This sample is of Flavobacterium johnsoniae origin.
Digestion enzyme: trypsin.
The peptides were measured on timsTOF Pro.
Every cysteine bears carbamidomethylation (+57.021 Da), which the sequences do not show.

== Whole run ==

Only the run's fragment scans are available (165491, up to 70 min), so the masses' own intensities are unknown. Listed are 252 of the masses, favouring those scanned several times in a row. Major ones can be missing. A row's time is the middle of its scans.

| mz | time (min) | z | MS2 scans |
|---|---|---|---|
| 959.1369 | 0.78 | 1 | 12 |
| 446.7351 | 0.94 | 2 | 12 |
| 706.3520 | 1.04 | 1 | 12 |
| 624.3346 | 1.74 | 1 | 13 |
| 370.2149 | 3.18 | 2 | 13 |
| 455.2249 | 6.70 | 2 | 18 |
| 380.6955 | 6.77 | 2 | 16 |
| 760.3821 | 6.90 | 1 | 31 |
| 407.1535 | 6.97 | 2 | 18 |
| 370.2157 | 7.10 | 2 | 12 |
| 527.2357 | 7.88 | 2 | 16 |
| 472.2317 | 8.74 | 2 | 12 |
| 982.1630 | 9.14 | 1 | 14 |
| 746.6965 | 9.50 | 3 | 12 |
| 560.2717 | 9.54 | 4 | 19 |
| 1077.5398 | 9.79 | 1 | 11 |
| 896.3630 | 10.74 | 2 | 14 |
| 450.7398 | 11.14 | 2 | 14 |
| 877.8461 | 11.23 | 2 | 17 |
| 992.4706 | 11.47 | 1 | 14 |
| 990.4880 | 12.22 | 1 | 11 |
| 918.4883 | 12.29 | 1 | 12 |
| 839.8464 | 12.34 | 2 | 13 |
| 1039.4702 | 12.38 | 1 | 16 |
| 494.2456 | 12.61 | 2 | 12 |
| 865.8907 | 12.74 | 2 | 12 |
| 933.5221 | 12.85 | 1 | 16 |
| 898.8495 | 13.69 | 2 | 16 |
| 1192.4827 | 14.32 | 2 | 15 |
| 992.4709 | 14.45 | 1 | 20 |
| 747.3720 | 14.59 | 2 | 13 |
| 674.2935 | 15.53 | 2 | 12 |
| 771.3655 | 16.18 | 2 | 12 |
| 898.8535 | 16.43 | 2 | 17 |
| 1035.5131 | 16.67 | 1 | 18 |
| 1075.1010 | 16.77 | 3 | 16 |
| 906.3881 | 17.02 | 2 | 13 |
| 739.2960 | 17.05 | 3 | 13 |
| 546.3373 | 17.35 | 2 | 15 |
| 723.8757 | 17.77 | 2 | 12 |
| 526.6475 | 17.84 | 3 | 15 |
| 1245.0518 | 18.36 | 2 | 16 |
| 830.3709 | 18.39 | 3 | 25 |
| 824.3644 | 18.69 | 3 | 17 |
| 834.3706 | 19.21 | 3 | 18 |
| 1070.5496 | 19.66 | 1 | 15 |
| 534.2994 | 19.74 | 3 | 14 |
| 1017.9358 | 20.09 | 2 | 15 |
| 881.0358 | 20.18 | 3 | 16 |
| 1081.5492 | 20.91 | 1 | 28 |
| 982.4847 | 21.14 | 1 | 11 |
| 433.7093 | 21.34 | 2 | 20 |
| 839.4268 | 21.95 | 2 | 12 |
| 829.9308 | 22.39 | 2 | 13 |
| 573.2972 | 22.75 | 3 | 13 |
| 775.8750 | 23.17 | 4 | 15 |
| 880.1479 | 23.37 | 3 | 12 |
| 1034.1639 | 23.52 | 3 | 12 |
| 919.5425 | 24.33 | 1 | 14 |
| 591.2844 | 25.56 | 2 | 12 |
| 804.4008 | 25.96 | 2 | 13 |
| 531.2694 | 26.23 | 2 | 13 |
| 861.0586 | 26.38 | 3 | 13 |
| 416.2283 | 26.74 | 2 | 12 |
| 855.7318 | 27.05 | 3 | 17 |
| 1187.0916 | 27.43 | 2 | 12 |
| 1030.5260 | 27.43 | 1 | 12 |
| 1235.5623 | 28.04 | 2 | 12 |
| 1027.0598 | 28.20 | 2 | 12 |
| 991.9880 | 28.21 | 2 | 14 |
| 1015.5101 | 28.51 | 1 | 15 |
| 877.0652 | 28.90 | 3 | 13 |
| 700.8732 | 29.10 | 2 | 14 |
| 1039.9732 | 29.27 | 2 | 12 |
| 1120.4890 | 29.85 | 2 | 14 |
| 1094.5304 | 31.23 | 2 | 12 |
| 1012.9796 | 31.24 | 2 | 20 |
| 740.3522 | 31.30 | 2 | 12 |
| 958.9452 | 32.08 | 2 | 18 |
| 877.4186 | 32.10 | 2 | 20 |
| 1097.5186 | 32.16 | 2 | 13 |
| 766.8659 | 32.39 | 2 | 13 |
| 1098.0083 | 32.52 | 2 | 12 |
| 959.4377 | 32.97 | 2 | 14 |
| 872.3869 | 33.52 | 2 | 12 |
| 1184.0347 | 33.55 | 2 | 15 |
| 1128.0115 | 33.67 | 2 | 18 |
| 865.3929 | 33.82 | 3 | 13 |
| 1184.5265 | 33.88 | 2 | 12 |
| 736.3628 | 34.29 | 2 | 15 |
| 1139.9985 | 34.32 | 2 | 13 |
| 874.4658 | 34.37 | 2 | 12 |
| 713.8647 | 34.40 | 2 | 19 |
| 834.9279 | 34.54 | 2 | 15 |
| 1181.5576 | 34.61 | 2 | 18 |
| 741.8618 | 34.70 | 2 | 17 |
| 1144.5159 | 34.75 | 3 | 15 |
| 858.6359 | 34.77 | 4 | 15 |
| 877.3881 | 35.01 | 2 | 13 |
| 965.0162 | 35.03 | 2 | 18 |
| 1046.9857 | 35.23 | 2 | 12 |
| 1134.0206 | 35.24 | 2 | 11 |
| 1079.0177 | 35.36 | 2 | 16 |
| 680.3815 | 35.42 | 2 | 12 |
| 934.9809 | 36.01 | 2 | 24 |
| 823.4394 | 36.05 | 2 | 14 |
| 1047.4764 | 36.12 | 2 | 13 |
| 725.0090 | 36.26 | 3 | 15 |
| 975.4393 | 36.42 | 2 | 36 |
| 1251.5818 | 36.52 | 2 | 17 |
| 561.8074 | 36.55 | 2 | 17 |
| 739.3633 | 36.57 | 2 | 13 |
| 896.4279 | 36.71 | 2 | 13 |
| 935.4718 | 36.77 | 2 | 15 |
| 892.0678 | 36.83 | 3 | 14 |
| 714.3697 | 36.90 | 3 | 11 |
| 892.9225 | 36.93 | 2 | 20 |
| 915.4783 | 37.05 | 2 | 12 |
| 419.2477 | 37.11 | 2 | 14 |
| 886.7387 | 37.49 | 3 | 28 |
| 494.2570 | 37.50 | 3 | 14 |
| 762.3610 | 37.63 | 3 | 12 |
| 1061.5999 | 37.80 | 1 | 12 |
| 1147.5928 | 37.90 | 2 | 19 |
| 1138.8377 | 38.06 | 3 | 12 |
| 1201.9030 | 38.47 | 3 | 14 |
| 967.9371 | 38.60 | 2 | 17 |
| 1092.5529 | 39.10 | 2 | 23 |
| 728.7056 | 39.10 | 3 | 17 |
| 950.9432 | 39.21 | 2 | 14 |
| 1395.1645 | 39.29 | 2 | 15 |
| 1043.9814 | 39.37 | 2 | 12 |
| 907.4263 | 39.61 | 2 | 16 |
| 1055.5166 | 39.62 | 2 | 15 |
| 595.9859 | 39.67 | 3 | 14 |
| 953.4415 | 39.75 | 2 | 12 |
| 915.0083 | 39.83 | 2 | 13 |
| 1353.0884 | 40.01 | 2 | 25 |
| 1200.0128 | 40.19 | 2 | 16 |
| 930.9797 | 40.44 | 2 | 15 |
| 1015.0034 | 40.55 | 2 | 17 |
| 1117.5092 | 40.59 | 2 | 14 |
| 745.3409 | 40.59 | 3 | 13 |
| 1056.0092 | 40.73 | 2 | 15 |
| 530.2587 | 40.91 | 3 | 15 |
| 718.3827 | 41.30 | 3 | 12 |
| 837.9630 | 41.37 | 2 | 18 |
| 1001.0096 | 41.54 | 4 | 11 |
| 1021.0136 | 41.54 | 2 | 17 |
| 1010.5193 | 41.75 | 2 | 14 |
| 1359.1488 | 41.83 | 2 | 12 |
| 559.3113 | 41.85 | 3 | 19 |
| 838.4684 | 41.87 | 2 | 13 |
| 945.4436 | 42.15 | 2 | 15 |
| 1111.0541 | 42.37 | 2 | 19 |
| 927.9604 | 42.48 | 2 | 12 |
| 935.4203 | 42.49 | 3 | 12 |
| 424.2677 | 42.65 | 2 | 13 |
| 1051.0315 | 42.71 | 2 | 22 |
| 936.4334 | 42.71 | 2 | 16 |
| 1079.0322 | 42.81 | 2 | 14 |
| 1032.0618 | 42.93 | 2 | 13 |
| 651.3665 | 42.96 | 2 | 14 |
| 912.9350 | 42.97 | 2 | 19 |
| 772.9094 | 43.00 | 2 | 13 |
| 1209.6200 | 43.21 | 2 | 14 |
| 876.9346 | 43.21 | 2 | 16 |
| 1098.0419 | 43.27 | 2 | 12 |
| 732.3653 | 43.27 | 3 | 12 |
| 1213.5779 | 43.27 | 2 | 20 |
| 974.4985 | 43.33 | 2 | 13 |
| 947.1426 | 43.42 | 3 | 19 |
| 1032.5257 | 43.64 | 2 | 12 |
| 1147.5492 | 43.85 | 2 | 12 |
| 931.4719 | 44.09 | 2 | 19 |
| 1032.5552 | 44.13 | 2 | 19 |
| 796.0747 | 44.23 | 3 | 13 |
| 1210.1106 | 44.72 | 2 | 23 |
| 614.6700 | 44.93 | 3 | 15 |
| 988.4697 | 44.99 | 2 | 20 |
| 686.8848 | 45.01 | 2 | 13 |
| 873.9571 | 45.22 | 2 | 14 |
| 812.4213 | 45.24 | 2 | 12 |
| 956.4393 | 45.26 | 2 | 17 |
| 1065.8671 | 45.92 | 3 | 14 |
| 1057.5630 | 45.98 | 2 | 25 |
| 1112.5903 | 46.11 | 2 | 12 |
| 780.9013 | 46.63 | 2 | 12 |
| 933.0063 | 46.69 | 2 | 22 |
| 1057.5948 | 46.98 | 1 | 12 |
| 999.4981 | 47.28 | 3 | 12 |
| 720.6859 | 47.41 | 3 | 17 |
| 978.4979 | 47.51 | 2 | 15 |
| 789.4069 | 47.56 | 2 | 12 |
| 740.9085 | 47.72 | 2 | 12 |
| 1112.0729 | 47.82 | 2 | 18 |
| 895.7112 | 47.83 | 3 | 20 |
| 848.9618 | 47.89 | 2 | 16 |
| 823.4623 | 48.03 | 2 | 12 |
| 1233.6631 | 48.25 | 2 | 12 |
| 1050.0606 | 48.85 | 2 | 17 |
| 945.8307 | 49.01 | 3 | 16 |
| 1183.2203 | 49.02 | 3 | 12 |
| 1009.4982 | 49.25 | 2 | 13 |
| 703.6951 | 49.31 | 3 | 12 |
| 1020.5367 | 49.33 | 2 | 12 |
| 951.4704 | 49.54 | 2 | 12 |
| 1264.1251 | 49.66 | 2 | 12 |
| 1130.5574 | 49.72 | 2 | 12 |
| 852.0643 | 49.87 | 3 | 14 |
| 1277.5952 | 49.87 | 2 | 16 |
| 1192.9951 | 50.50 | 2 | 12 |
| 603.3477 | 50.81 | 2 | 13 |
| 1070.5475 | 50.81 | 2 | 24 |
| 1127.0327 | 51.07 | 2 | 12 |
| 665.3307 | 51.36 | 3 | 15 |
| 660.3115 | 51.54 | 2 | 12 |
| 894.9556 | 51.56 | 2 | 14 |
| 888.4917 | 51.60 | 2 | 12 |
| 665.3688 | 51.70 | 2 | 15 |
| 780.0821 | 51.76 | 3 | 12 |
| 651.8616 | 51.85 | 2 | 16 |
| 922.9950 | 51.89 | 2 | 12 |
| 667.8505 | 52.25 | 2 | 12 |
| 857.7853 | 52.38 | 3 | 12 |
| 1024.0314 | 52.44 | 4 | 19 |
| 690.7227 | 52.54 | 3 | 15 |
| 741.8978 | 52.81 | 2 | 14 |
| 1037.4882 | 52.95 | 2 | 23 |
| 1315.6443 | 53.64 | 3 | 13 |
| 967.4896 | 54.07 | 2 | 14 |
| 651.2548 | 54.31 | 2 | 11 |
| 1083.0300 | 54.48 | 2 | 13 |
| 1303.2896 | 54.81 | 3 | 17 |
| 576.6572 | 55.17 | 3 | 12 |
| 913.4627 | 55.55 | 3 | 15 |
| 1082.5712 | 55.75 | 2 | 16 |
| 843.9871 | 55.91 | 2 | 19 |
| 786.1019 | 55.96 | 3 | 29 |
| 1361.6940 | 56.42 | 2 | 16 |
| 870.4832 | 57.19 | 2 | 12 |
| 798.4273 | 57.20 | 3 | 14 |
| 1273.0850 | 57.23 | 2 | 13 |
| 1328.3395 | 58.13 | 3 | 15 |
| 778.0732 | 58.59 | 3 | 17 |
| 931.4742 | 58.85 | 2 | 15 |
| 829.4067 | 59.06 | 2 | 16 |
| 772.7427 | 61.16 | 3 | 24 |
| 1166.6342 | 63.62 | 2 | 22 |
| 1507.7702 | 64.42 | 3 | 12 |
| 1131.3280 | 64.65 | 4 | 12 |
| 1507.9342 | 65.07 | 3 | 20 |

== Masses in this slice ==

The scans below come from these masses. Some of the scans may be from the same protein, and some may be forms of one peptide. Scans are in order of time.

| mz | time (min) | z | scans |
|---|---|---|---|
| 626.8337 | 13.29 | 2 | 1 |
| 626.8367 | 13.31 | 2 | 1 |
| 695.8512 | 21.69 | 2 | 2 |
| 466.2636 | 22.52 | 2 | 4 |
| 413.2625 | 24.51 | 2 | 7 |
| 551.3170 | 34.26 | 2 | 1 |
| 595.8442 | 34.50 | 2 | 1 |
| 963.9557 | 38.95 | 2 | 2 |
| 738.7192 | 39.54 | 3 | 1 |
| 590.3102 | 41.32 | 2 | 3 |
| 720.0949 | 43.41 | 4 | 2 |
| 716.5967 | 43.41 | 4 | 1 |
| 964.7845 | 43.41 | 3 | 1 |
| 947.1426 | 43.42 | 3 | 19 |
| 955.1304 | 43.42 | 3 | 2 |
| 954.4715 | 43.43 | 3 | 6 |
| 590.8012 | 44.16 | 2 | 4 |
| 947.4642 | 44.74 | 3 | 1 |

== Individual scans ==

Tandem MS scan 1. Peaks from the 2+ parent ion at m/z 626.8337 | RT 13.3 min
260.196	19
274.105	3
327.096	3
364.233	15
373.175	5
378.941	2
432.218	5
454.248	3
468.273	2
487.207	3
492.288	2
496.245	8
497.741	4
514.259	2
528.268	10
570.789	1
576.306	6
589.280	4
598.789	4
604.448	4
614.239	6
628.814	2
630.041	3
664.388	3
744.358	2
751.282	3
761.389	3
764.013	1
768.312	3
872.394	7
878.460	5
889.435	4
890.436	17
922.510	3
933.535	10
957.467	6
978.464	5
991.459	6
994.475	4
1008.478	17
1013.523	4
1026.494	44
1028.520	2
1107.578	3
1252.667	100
Top hit: LLHQNNSADLK 0.99
Protein: Regulatory protein, luxR family (SAMN05444388_11290, A0A1M5TXX1)
Annotated peaks: 1252.667 -> p | 1026.494 -> y(9) | 260.196 -> y(2) | 1008.478 -> y(9)-H2O | 364.233 -> b(3) | 889.435 -> y(8) | 274.105 -> internal SAD | 492.288 -> b(4)

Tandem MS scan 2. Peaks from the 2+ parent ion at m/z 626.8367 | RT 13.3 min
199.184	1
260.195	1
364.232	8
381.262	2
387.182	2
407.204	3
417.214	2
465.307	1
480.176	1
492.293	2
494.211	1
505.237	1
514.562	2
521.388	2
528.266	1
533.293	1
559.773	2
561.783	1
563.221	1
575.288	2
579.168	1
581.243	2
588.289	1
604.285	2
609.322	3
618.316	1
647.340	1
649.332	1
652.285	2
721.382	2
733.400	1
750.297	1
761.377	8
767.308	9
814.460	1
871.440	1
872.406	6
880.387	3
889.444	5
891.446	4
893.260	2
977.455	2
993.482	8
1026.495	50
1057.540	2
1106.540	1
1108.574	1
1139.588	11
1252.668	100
Same precursor as scan 1 and at about the same time. Shared peaks include scan 1's b(3), b(4), y(2), y(8) and y(9).
Top hit: LLHQNNSADLK 0.99
Protein: Regulatory protein, luxR family (SAMN05444388_11290, A0A1M5TXX1)
Annotated peaks: 1252.668 -> p | 1026.495 -> y(9) | 1139.588 -> y(10) | 993.482 -> b(9) | 761.377 -> y(7) | 364.232 -> b(3) | 872.406 -> y(8)-NH3 | 889.444 -> y(8) | 492.293 -> b(4) | 1106.540 -> b(10) | 505.237 -> y(9)-NH3 2+ | 871.440 -> y(8)-H2O | 533.293 -> y(5) | 199.184 -> a(2) | 618.316 -> p-NH3 2+ | 494.211 -> internal HQNN | 647.340 -> y(6) | 561.783 -> y(10)-NH3 2+ | 260.195 -> y(2)

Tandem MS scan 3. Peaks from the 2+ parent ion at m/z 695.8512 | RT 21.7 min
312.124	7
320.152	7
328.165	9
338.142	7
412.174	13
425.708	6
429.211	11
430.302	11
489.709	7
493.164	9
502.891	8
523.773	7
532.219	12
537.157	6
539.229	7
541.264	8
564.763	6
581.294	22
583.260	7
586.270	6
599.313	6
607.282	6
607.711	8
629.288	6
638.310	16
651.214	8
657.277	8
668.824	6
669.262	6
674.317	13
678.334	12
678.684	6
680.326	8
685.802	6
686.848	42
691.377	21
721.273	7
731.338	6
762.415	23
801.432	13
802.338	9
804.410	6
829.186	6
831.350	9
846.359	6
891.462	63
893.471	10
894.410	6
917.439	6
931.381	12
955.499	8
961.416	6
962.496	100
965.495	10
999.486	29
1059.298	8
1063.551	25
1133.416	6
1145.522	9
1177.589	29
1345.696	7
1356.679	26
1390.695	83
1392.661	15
Top hit: VNNTAEACTLAVK 0.99
Protein: Regulatory protein, luxR family (SAMN05444388_11290, A0A1M5TXX1)
Annotated peaks: 962.496 -> y(9) | 1390.695 -> p | 891.462 -> y(8) | 686.848 -> p-H2O 2+ | 1177.589 -> y(11) | 1063.551 -> y(10) | 762.415 -> y(7) | 691.377 -> y(6) | 429.211 -> b(4) | 430.302 -> y(4) | 328.165 -> b(3) | 1145.522 -> b(11) | 523.773 -> y(10)-NH3 2+ | 629.288 -> b(6) | 961.416 -> b(9)

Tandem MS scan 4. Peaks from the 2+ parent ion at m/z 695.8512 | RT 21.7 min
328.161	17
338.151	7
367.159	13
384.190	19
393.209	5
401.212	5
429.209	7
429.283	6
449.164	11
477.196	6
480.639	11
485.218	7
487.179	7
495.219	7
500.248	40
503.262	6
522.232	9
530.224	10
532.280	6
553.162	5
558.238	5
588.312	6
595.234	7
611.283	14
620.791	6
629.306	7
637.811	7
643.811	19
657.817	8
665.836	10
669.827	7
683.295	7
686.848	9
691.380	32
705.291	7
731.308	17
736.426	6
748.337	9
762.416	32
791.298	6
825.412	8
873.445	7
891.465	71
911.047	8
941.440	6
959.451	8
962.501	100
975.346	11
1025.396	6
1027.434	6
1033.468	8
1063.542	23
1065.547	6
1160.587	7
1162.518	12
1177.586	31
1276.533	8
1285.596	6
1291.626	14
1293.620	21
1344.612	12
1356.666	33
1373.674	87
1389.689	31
Same precursor as scan 3 and at about the same time. The peaks in common include that scan's b(3), b(4), y(6), y(7), y(8), y(9), y(10) and y(11).
Top hit: VNNTAEACTLAVK 0.99
Protein: Regulatory protein, luxR family (SAMN05444388_11290, A0A1M5TXX1)
Annotated peaks: 962.501 -> y(9) | 891.465 -> y(8) | 500.248 -> b(5) | 691.380 -> y(6) | 762.416 -> y(7) | 1177.586 -> y(11) | 1063.542 -> y(10) | 328.161 -> b(3) | 611.283 -> b(6)-H2O | 1291.626 -> y(12) | 686.848 -> p-H2O 2+ | 683.295 -> b(7)-NH3 | 637.811 -> y(12)-NH3 2+ | 429.209 -> b(4) | 873.445 -> y(8)-H2O | 532.280 -> y(10) 2+ | 401.212 -> a(4)

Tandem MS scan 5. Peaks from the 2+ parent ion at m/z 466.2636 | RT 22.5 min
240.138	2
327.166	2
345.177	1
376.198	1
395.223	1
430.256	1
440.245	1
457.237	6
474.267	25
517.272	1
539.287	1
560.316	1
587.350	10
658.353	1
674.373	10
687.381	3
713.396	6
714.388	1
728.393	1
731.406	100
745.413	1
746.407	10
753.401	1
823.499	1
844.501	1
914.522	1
Top hit: SLGSLPTTR 0.50 or SIGSLPTTR 0.50
Protein: SusC-like TonB-dependent receptor (Fjoh_0403, A5FMY7)
Annotated peaks for the first candidate: 731.406 -> y(7) | 474.267 -> y(4) | 587.350 -> y(5) | 457.237 -> y(4)-NH3 | 713.396 -> y(7)-H2O | 327.166 -> b(4)-H2O | 240.138 -> b(3)-H2O | 345.177 -> b(4) | 440.245 -> b(5)-H2O

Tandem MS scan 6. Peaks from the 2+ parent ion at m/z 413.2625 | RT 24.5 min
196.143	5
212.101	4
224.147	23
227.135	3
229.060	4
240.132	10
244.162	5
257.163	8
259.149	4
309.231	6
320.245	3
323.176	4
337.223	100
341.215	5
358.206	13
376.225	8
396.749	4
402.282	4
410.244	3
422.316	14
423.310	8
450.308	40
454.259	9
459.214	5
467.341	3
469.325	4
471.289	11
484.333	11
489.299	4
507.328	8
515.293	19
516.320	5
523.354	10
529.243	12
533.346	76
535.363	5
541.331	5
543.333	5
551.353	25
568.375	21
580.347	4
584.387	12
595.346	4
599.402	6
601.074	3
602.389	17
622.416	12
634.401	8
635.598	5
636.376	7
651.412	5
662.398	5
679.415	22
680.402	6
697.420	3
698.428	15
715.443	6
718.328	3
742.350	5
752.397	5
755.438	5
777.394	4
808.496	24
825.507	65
Top hit: no reliable match

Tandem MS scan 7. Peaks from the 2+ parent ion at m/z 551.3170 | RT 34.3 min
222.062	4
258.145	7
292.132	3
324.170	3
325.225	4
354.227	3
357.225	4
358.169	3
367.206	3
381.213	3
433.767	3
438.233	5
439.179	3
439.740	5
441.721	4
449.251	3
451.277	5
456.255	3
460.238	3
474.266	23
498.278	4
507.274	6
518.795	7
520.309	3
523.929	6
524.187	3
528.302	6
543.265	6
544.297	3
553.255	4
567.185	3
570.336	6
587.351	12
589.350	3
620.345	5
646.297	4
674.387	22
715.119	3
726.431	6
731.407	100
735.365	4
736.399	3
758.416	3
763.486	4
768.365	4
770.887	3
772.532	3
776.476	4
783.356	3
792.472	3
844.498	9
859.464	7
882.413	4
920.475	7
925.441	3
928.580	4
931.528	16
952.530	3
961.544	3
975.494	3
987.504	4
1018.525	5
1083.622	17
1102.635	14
Top hit: GLSIGSLPTTR 0.99
Protein: SusC-like TonB-dependent receptor (Fjoh_0403, A5FMY7)
Annotated peaks: 731.407 -> y(7) | 474.266 -> y(4) | 674.387 -> y(6) | 931.528 -> y(9) | 587.351 -> y(5) | 844.498 -> y(8) | 258.145 -> b(3) | 456.255 -> y(4)-H2O

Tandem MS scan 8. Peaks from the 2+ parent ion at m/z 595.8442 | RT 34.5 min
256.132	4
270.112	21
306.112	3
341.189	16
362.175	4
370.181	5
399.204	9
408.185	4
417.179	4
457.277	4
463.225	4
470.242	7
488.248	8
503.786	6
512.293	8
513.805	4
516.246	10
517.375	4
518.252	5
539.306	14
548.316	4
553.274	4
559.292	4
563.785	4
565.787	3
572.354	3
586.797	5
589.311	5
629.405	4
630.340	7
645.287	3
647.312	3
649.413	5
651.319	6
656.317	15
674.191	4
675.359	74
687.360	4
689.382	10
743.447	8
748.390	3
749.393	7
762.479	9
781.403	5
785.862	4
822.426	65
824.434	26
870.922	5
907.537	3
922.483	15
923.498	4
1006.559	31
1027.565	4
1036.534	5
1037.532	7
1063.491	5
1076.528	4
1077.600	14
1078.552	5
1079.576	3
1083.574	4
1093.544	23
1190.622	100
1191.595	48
Top hit: IADELNIFKK 0.90
Protein: Regulatory protein, luxR family (SAMN05444388_11290, A0A1M5TXX1)
Annotated peaks: 1006.559 -> y(8) | 656.317 -> b(6) | 539.306 -> y(9) 2+ | 1077.600 -> y(9) | 762.479 -> y(6) | 503.786 -> y(8) 2+ | 649.413 -> y(5) | 1027.565 -> b(9)-NH3

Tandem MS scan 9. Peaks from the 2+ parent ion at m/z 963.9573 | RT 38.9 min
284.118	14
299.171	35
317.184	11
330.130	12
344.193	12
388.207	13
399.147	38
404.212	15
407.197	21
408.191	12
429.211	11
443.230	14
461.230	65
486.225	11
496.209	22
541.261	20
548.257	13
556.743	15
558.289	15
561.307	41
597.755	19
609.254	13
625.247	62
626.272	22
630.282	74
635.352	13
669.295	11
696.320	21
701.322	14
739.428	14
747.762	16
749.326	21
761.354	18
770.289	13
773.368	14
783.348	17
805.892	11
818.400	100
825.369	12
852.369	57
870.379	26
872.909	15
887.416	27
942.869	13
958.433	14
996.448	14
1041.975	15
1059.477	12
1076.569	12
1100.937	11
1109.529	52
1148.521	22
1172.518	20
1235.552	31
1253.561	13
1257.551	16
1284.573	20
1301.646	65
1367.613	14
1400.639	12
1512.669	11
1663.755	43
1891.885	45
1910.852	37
Top hit: NIPDADPESGLGSNVGSQGL 0.90
Protein: SusC-like TonB-dependent receptor (Fjoh_0403, A5FMY7)
Annotated peaks: 818.400 -> y(9) | 1301.646 -> y(14) | 461.230 -> y(5) | 625.247 -> internal PDADPE | 852.369 -> b(8) | 1109.529 -> b(11) | 299.171 -> y(3)-H2O | 1235.552 -> b(13)-H2O | 626.272 -> b(6) | 1148.521 -> b(12)-H2O | 541.261 -> internal PESGLG | 404.212 -> y(4) | 443.230 -> y(5)-H2O | 1367.613 -> b(14) | 1253.561 -> b(13) | 609.254 -> b(6)-NH3 | 317.184 -> y(3)

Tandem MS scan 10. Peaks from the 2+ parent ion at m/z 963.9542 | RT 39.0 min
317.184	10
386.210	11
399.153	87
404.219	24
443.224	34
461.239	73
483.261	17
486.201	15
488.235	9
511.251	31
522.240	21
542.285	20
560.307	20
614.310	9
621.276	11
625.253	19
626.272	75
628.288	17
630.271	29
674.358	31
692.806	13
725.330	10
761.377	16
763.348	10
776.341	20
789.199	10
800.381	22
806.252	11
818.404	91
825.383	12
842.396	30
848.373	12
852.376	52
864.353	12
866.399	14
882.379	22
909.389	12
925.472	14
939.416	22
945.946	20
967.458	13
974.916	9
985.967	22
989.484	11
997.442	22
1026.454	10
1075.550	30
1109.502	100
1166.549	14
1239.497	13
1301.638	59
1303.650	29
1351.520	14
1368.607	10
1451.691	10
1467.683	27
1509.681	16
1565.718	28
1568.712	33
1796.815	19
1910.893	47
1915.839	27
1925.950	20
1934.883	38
Same precursor as scan 9 and at about the same time. Shared peaks include that scan's b(6), b(8), y(3), y(4), y(5), y(9) and y(14).
Top hit: NIPDADPESGLGSNVGSQGL 0.99
Protein: SusC-like TonB-dependent receptor (Fjoh_0403, A5FMY7)
Annotated peaks: 1109.502 -> b(11) | 818.404 -> y(9) | 399.153 -> internal PDAD | 626.272 -> b(6) | 461.239 -> y(5) | 1301.638 -> y(14) | 852.376 -> b(8) | 443.224 -> y(5)-H2O | 511.251 -> b(5) | 674.358 -> y(7) | 1075.550 -> y(12) | 404.219 -> y(4) | 939.416 -> b(9) | 800.381 -> y(9)-H2O | 560.307 -> y(6) | 542.285 -> y(6)-H2O | 625.253 -> internal PDADPE | 483.261 -> a(5) | 761.377 -> y(8) | 1166.549 -> b(12) | 386.210 -> y(4)-H2O | 317.184 -> y(3)

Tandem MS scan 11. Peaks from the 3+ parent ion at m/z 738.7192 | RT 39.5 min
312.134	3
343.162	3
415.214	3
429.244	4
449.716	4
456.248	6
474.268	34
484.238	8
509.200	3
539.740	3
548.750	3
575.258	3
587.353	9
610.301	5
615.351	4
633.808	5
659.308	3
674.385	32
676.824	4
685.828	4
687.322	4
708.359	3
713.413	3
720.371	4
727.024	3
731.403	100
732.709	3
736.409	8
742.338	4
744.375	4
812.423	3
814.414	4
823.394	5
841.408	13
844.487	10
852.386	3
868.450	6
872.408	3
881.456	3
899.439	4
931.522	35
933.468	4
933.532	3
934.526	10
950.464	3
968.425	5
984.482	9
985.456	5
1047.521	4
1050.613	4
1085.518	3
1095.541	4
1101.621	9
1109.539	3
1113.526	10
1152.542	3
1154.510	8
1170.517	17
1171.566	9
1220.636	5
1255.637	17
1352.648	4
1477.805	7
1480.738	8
Relative to scan 7, this peptide measures about 1112.52 Da heavier. Recurring here: scan 7's y(4), y(5), y(6), y(7), y(8) and y(9).
Top hit: PESGLGSNVGSQGLSIGSLPTTR 0.99
Protein: SusC-like TonB-dependent receptor (Fjoh_0403, A5FMY7)
Annotated peaks: 731.403 -> y(7) | 931.522 -> y(9) | 474.268 -> y(4) | 674.385 -> y(6) | 1170.517 -> b(13) | 841.408 -> b(9) | 844.487 -> y(8) | 1113.526 -> b(12) | 1101.621 -> y(11) | 587.353 -> y(5) | 484.238 -> b(5) | 456.248 -> y(4)-H2O | 968.425 -> b(11)-NH3 | 985.456 -> b(11) | 823.394 -> b(9)-H2O | 742.338 -> b(8) | 1352.648 -> b(15)-H2O | 615.351 -> y(12) 2+ | 732.709 -> p-H2O 3+ | 1152.542 -> b(13)-H2O | 1085.518 -> a(12)

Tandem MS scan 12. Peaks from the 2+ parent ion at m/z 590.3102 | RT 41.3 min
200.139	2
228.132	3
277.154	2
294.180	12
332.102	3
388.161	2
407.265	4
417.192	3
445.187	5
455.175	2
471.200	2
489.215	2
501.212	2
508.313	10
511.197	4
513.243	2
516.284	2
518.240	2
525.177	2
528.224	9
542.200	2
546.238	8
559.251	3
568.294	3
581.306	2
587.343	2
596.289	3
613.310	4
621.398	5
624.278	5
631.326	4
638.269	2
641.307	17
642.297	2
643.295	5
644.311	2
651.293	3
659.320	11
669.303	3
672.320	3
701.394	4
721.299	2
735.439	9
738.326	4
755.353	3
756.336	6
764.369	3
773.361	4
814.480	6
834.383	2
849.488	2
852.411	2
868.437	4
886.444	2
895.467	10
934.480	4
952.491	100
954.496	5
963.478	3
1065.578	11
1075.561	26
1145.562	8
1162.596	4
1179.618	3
Top hit: NIGCNLTIKF 0.99
Protein: SusC-like TonB-dependent receptor (Fjoh_0403, A5FMY7)
Annotated peaks: 952.491 -> y(8) | 294.180 -> y(2) | 1065.578 -> y(9) | 508.313 -> y(4) | 895.467 -> y(7) | 735.439 -> y(6) | 756.336 -> b(7)-NH3 | 445.187 -> b(4) | 621.398 -> y(5) | 407.265 -> y(3) | 773.361 -> b(7) | 934.480 -> y(8)-H2O | 868.437 -> b(8)-H2O | 228.132 -> b(2) | 672.320 -> b(6) | 755.353 -> b(7)-H2O | 1179.618 -> p | 417.192 -> a(4) | 332.102 -> internal GCN | 277.154 -> y(2)-NH3 | 542.200 -> b(5)-NH3 | 200.139 -> a(2) | 886.444 -> b(8) | 581.306 -> p-H2O 2+ | 489.215 -> internal CNLT

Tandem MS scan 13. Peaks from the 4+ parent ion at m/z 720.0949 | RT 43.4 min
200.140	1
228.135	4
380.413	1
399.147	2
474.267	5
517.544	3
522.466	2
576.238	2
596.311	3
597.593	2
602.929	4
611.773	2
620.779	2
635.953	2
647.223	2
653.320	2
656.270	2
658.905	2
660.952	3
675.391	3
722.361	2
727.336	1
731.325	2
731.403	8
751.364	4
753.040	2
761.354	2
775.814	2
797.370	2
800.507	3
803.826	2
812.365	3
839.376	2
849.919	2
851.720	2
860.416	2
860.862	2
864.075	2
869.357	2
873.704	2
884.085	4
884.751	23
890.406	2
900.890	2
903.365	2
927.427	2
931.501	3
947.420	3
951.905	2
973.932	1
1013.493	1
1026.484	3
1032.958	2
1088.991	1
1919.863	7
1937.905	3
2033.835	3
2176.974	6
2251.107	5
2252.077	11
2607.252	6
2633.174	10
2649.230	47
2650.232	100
Top hit: no peptide assigned

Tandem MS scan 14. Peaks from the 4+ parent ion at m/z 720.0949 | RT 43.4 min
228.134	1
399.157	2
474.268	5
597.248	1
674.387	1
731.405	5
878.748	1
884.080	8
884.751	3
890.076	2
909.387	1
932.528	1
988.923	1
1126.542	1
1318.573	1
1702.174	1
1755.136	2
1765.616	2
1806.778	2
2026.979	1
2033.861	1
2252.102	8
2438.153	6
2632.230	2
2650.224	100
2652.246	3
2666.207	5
Top hit: NIPDADPESGLGSNVGSQGLSIGSLPTTR, carrying a calcium ion in place of two protons (+37.947 Da) at an undetermined site 0.40 or anything else 0.60
Protein: SusC-like TonB-dependent receptor (Fjoh_0403, A5FMY7), if the peptide is right
Annotated peaks: 2650.224 -> y(27) | 2252.102 -> y(23) | 2438.153 -> y(25) | 474.268 -> y(4) | 731.405 -> y(7) | 2632.230 -> y(27)-H2O | 674.387 -> y(6) | 1126.542 -> y(23) 2+ | 2033.861 -> b(21) | 228.134 -> b(2)

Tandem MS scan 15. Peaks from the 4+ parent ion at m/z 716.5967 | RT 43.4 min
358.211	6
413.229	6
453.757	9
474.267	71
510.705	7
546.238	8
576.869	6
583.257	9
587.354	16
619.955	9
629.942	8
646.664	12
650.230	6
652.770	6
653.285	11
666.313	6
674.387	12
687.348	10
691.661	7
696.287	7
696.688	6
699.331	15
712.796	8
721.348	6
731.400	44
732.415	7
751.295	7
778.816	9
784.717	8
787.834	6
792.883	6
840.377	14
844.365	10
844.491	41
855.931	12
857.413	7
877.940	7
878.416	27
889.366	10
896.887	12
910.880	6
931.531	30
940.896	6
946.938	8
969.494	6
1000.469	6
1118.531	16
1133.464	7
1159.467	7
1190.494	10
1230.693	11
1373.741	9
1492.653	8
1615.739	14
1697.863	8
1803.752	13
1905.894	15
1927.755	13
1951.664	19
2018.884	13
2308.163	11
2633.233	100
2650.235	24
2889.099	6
Top hit: NIPDADPESGLGSNVGSQGLSIGSLPTTR plus an aluminium ion in place of three protons (+23.958 Da), site not determined 0.40 or anything else 0.60
Protein: SusC-like TonB-dependent receptor (Fjoh_0403, A5FMY7), if the peptide is right
Annotated peaks: 474.267 -> y(4) | 731.400 -> y(7) | 844.491 -> y(8) | 931.531 -> y(9) | 587.354 -> y(5) | 674.387 -> y(6) | 1190.494 -> b(12) | 1373.741 -> y(14) | 1133.464 -> b(11) | 650.230 -> b(6)

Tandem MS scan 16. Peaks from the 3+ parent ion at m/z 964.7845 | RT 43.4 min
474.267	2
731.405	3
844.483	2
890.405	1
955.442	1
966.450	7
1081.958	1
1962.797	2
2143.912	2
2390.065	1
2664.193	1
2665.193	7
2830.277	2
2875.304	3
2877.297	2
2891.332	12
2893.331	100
Top hit: NIPDADPESGLGSNVGSQGLSIGSLPTTR and an iron(III) ion in place of three protons (+52.911 Da), position not fixed by the fragments 0.40 or anything else 0.60
Protein: SusC-like TonB-dependent receptor (Fjoh_0403, A5FMY7), if the peptide is right
Annotated peaks: 2665.193 -> y(27) | 731.405 -> y(7) | 844.483 -> y(8) | 2143.912 -> b(22)-H2O | 474.267 -> y(4)

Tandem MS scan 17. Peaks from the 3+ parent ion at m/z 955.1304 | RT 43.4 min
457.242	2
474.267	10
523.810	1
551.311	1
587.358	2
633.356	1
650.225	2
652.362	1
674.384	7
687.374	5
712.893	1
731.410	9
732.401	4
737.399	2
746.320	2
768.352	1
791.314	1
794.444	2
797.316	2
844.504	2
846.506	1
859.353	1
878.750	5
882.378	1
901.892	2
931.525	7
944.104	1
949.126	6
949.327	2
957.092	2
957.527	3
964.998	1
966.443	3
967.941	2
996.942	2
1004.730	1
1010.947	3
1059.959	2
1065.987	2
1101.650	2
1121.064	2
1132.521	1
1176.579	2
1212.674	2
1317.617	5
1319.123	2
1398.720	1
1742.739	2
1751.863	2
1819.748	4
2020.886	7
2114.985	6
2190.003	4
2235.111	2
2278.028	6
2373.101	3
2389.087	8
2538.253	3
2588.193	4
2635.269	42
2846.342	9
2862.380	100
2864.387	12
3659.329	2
Top hit: NIPDADPESGLGSNVGSQGLSIGSLPTTR with an aluminium ion in place of three protons (+23.958 Da); the site is not settled 0.40 or anything else 0.60
Protein: SusC-like TonB-dependent receptor (Fjoh_0403, A5FMY7), if the peptide is right
Annotated peaks: 474.267 -> y(4) | 731.410 -> y(7) | 674.384 -> y(6) | 931.525 -> y(9) | 2114.985 -> b(22)-H2O | 949.126 -> p-H2O 3+ | 687.374 -> y(14) 2+ | 2190.003 -> b(23) | 2588.193 -> b(27) | 1819.748 -> b(19) | 2373.101 -> b(25)-NH3 | 650.225 -> b(6) | 587.358 -> y(5) | 844.504 -> y(8) | 1212.674 -> y(12)-NH3 | 457.242 -> y(4)-NH3 | 551.311 -> y(11) 2+

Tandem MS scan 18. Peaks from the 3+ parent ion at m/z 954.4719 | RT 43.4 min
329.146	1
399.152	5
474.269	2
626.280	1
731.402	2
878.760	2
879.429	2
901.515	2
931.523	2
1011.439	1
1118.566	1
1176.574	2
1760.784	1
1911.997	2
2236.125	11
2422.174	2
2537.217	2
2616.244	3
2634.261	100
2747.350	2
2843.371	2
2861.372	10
Top hit: NIPDADPESGLGSNVGSQGLSIGSLPTTR with a sodium ion in place of a proton (+21.982 Da) (unlocalised) 0.40 or anything else 0.60
Protein: SusC-like TonB-dependent receptor (Fjoh_0403, A5FMY7), if the peptide is right
Annotated peaks: 2634.261 -> y(27) | 2236.125 -> y(23) | 399.152 -> internal PDAD | 2616.244 -> y(27)-H2O | 731.402 -> y(7) | 878.760 -> y(27) 3+ | 2747.350 -> y(28) | 474.269 -> y(4) | 2537.217 -> y(26) | 931.523 -> y(9) | 2422.174 -> y(25) | 1760.784 -> b(18) | 626.280 -> b(6) | 1118.566 -> y(23) 2+

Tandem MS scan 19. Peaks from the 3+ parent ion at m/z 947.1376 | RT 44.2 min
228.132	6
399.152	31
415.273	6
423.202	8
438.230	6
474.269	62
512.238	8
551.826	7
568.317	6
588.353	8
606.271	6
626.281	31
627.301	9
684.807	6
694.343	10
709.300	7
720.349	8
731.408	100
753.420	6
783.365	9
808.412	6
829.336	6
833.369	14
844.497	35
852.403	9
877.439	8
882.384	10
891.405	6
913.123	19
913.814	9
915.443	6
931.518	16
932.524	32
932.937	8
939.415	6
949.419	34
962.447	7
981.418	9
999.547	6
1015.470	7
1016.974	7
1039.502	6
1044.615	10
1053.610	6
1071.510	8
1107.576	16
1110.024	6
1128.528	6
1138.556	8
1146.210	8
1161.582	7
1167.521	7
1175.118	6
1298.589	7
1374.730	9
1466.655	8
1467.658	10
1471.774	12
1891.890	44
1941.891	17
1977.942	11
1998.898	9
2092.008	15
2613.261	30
Relative to scan 11, the neutral mass is about 625.26 Da heavier. Recurring here: scan 11's y(4), y(7), y(8) and y(9). Moved by the same mass: scan 11's b(9) to 1466.655 (b(15) here).
Top hit: NIPDADPESGLGSNVGSQGLSIGSLPTTR 0.90
Protein: SusC-like TonB-dependent receptor (Fjoh_0403, A5FMY7)
Annotated peaks: 731.408 -> y(7) | 474.269 -> y(4) | 1891.890 -> b(20)-NH3 | 844.497 -> y(8) | 399.152 -> internal PDAD | 626.281 -> b(6) | 931.518 -> y(9) | 1107.576 -> y(23) 2+ | 2092.008 -> b(22)-NH3 | 1977.942 -> b(21)-H2O | 1044.615 -> y(10) | 1467.658 -> b(15) isotope | 1466.655 -> b(15) | 228.132 -> b(2) | 939.415 -> b(9)

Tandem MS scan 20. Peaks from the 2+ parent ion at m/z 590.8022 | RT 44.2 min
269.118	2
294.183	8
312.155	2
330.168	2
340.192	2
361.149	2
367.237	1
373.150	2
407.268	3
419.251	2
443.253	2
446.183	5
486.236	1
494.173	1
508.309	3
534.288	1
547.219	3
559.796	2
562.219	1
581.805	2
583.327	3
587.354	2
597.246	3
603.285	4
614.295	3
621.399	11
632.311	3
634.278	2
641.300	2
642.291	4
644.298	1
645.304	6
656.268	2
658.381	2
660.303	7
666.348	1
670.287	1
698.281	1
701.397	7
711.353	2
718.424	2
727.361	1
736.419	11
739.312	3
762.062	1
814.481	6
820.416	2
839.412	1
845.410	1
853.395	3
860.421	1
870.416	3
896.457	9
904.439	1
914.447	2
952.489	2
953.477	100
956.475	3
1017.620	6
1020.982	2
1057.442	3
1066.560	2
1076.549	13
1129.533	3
Relative to scan 12, the neutral mass is about 0.98 Da heavier. Recurring here: scan 12's y(2), y(3), y(4) and y(5). Moved by the same mass: that scan's y(6) to 736.419, y(7) to 896.457, y(8) to 953.477, y(9) to 1066.560.
Top hit: NIGCN[+0.9840]LTIKF 0.99
Protein: SusC-like TonB-dependent receptor (Fjoh_0403, A5FMY7)
Annotated peaks: 953.477 -> y(8) | 736.419 -> y(6) | 621.399 -> y(5) | 896.457 -> y(7) | 294.183 -> y(2) | 508.309 -> y(4) | 870.416 -> b(8)-NH3 | 407.268 -> y(3) | 312.155 -> internal N[+0.9840]LT-H2O | 1066.560 -> y(9) | 330.168 -> internal N[+0.9840]LT | 581.805 -> p-H2O 2+ | 656.268 -> b(6)-NH3 | 443.253 -> internal N[+0.9840]LTI | 718.424 -> y(6)-H2O

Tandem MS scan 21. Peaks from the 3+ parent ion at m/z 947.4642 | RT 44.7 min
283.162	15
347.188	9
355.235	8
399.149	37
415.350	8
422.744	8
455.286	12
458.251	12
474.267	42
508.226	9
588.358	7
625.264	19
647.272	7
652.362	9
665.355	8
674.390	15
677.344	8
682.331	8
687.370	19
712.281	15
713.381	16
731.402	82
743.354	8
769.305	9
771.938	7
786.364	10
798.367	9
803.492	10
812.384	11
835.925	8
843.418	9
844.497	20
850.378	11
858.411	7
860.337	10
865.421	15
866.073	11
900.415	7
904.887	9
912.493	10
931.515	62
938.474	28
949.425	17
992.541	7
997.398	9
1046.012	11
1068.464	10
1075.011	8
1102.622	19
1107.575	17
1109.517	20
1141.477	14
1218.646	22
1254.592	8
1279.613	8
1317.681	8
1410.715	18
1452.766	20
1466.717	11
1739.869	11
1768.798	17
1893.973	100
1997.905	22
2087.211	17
Top hit: N[+0.9840]IPDADPESGLGSNVGSQGLSIGSLPTTR 0.35 or NIPDADPESGLGSNVGSQGLSIGSLPTTR picked at isotope +1 0.25 or NIPDADPESGLGSN[+0.9840]VGSQGLSIGSLPTTR 0.15 or NIPDADPESGLGSNVGSQ[+0.9840]GLSIGSLPTTR 0.05 or anything else 0.20
Protein: SusC-like TonB-dependent receptor (Fjoh_0403, A5FMY7)
Annotated peaks for the first candidate: 731.402 -> y(7) | 931.515 -> y(9) | 474.267 -> y(4) | 399.149 -> internal PDAD | 844.497 -> y(8) | 687.370 -> y(14) 2+ | 1107.575 -> y(23) 2+ | 713.381 -> y(7)-H2O | 674.390 -> y(6) | 997.398 -> b(10) | 422.744 -> y(8) 2+

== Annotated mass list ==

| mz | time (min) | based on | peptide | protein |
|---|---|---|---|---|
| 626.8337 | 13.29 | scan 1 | LLHQNNSADLK | Regulatory protein, luxR family (A0A1M5TXX1) |
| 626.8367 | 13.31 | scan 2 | LLHQNNSADLK | Regulatory protein, luxR family (A0A1M5TXX1) |
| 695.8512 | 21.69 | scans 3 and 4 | VNNTAEACTLAVK | Regulatory protein, luxR family (A0A1M5TXX1) |
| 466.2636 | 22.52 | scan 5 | SLGSLPTTR (I or L uncertain) | SusC-like TonB-dependent receptor (A5FMY7) |
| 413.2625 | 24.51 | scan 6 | unlabelled | - |
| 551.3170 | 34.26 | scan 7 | GLSIGSLPTTR | SusC-like TonB-dependent receptor (A5FMY7) |
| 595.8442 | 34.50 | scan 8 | IADELNIFKK | Regulatory protein, luxR family (A0A1M5TXX1) |
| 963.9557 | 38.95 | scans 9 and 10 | NIPDADPESGLGSNVGSQGL | SusC-like TonB-dependent receptor (A5FMY7) |
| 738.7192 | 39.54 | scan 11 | PESGLGSNVGSQGLSIGSLPTTR | SusC-like TonB-dependent receptor (A5FMY7) |
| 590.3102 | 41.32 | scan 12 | NIGCNLTIKF | SusC-like TonB-dependent receptor (A5FMY7) |
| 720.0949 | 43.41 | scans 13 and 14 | NIPDADPESGLGSNVGSQGLSIGSLPTTR plus a calcium ion in place of two protons (+37.947 Da), site not determined (only a guess) | SusC-like TonB-dependent receptor (A5FMY7), if the peptide is right |
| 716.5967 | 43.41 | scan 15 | NIPDADPESGLGSNVGSQGLSIGSLPTTR plus an aluminium ion in place of three protons (+23.958 Da), site not determined (only a guess) | SusC-like TonB-dependent receptor (A5FMY7), if the peptide is right |
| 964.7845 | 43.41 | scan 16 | NIPDADPESGLGSNVGSQGLSIGSLPTTR and an iron(III) ion in place of three protons (+52.911 Da), position not fixed by the fragments (only a guess) | SusC-like TonB-dependent receptor (A5FMY7), if the peptide is right |
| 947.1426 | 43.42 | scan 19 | NIPDADPESGLGSNVGSQGLSIGSLPTTR | SusC-like TonB-dependent receptor (A5FMY7) |
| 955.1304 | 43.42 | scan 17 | NIPDADPESGLGSNVGSQGLSIGSLPTTR, carrying an aluminium ion in place of three protons (+23.958 Da) at an undetermined site (only a guess) | SusC-like TonB-dependent receptor (A5FMY7), if the peptide is right |
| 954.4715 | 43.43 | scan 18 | NIPDADPESGLGSNVGSQGLSIGSLPTTR with a sodium ion in place of a proton (+21.982 Da) (unlocalised) (only a guess) | SusC-like TonB-dependent receptor (A5FMY7), if the peptide is right |
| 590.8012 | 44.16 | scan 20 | NIGCN[+0.9840]LTIKF | SusC-like TonB-dependent receptor (A5FMY7) |
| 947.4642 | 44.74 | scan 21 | N[+0.9840]IPDADPESGLGSNVGSQGLSIGSLPTTR (modification uncertain) | SusC-like TonB-dependent receptor (A5FMY7) |

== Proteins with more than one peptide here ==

- Scans 1, 2, 3, 4 and 8: 3 peptides of Regulatory protein, luxR family (SAMN05444388_11290, A0A1M5TXX1). These scans cover residues 12-22, 62-71 and 235-247 of its 251 residues.
- Scans 5, 7, 9, 10, 11, 12, 19, 20 and 21: 6 peptides of SusC-like TonB-dependent receptor (Fjoh_0403, A5FMY7). These scans cover residues 1045-1083 of its 1083 residues. Scans 14, 15, 16, 17 and 18 may belong here too.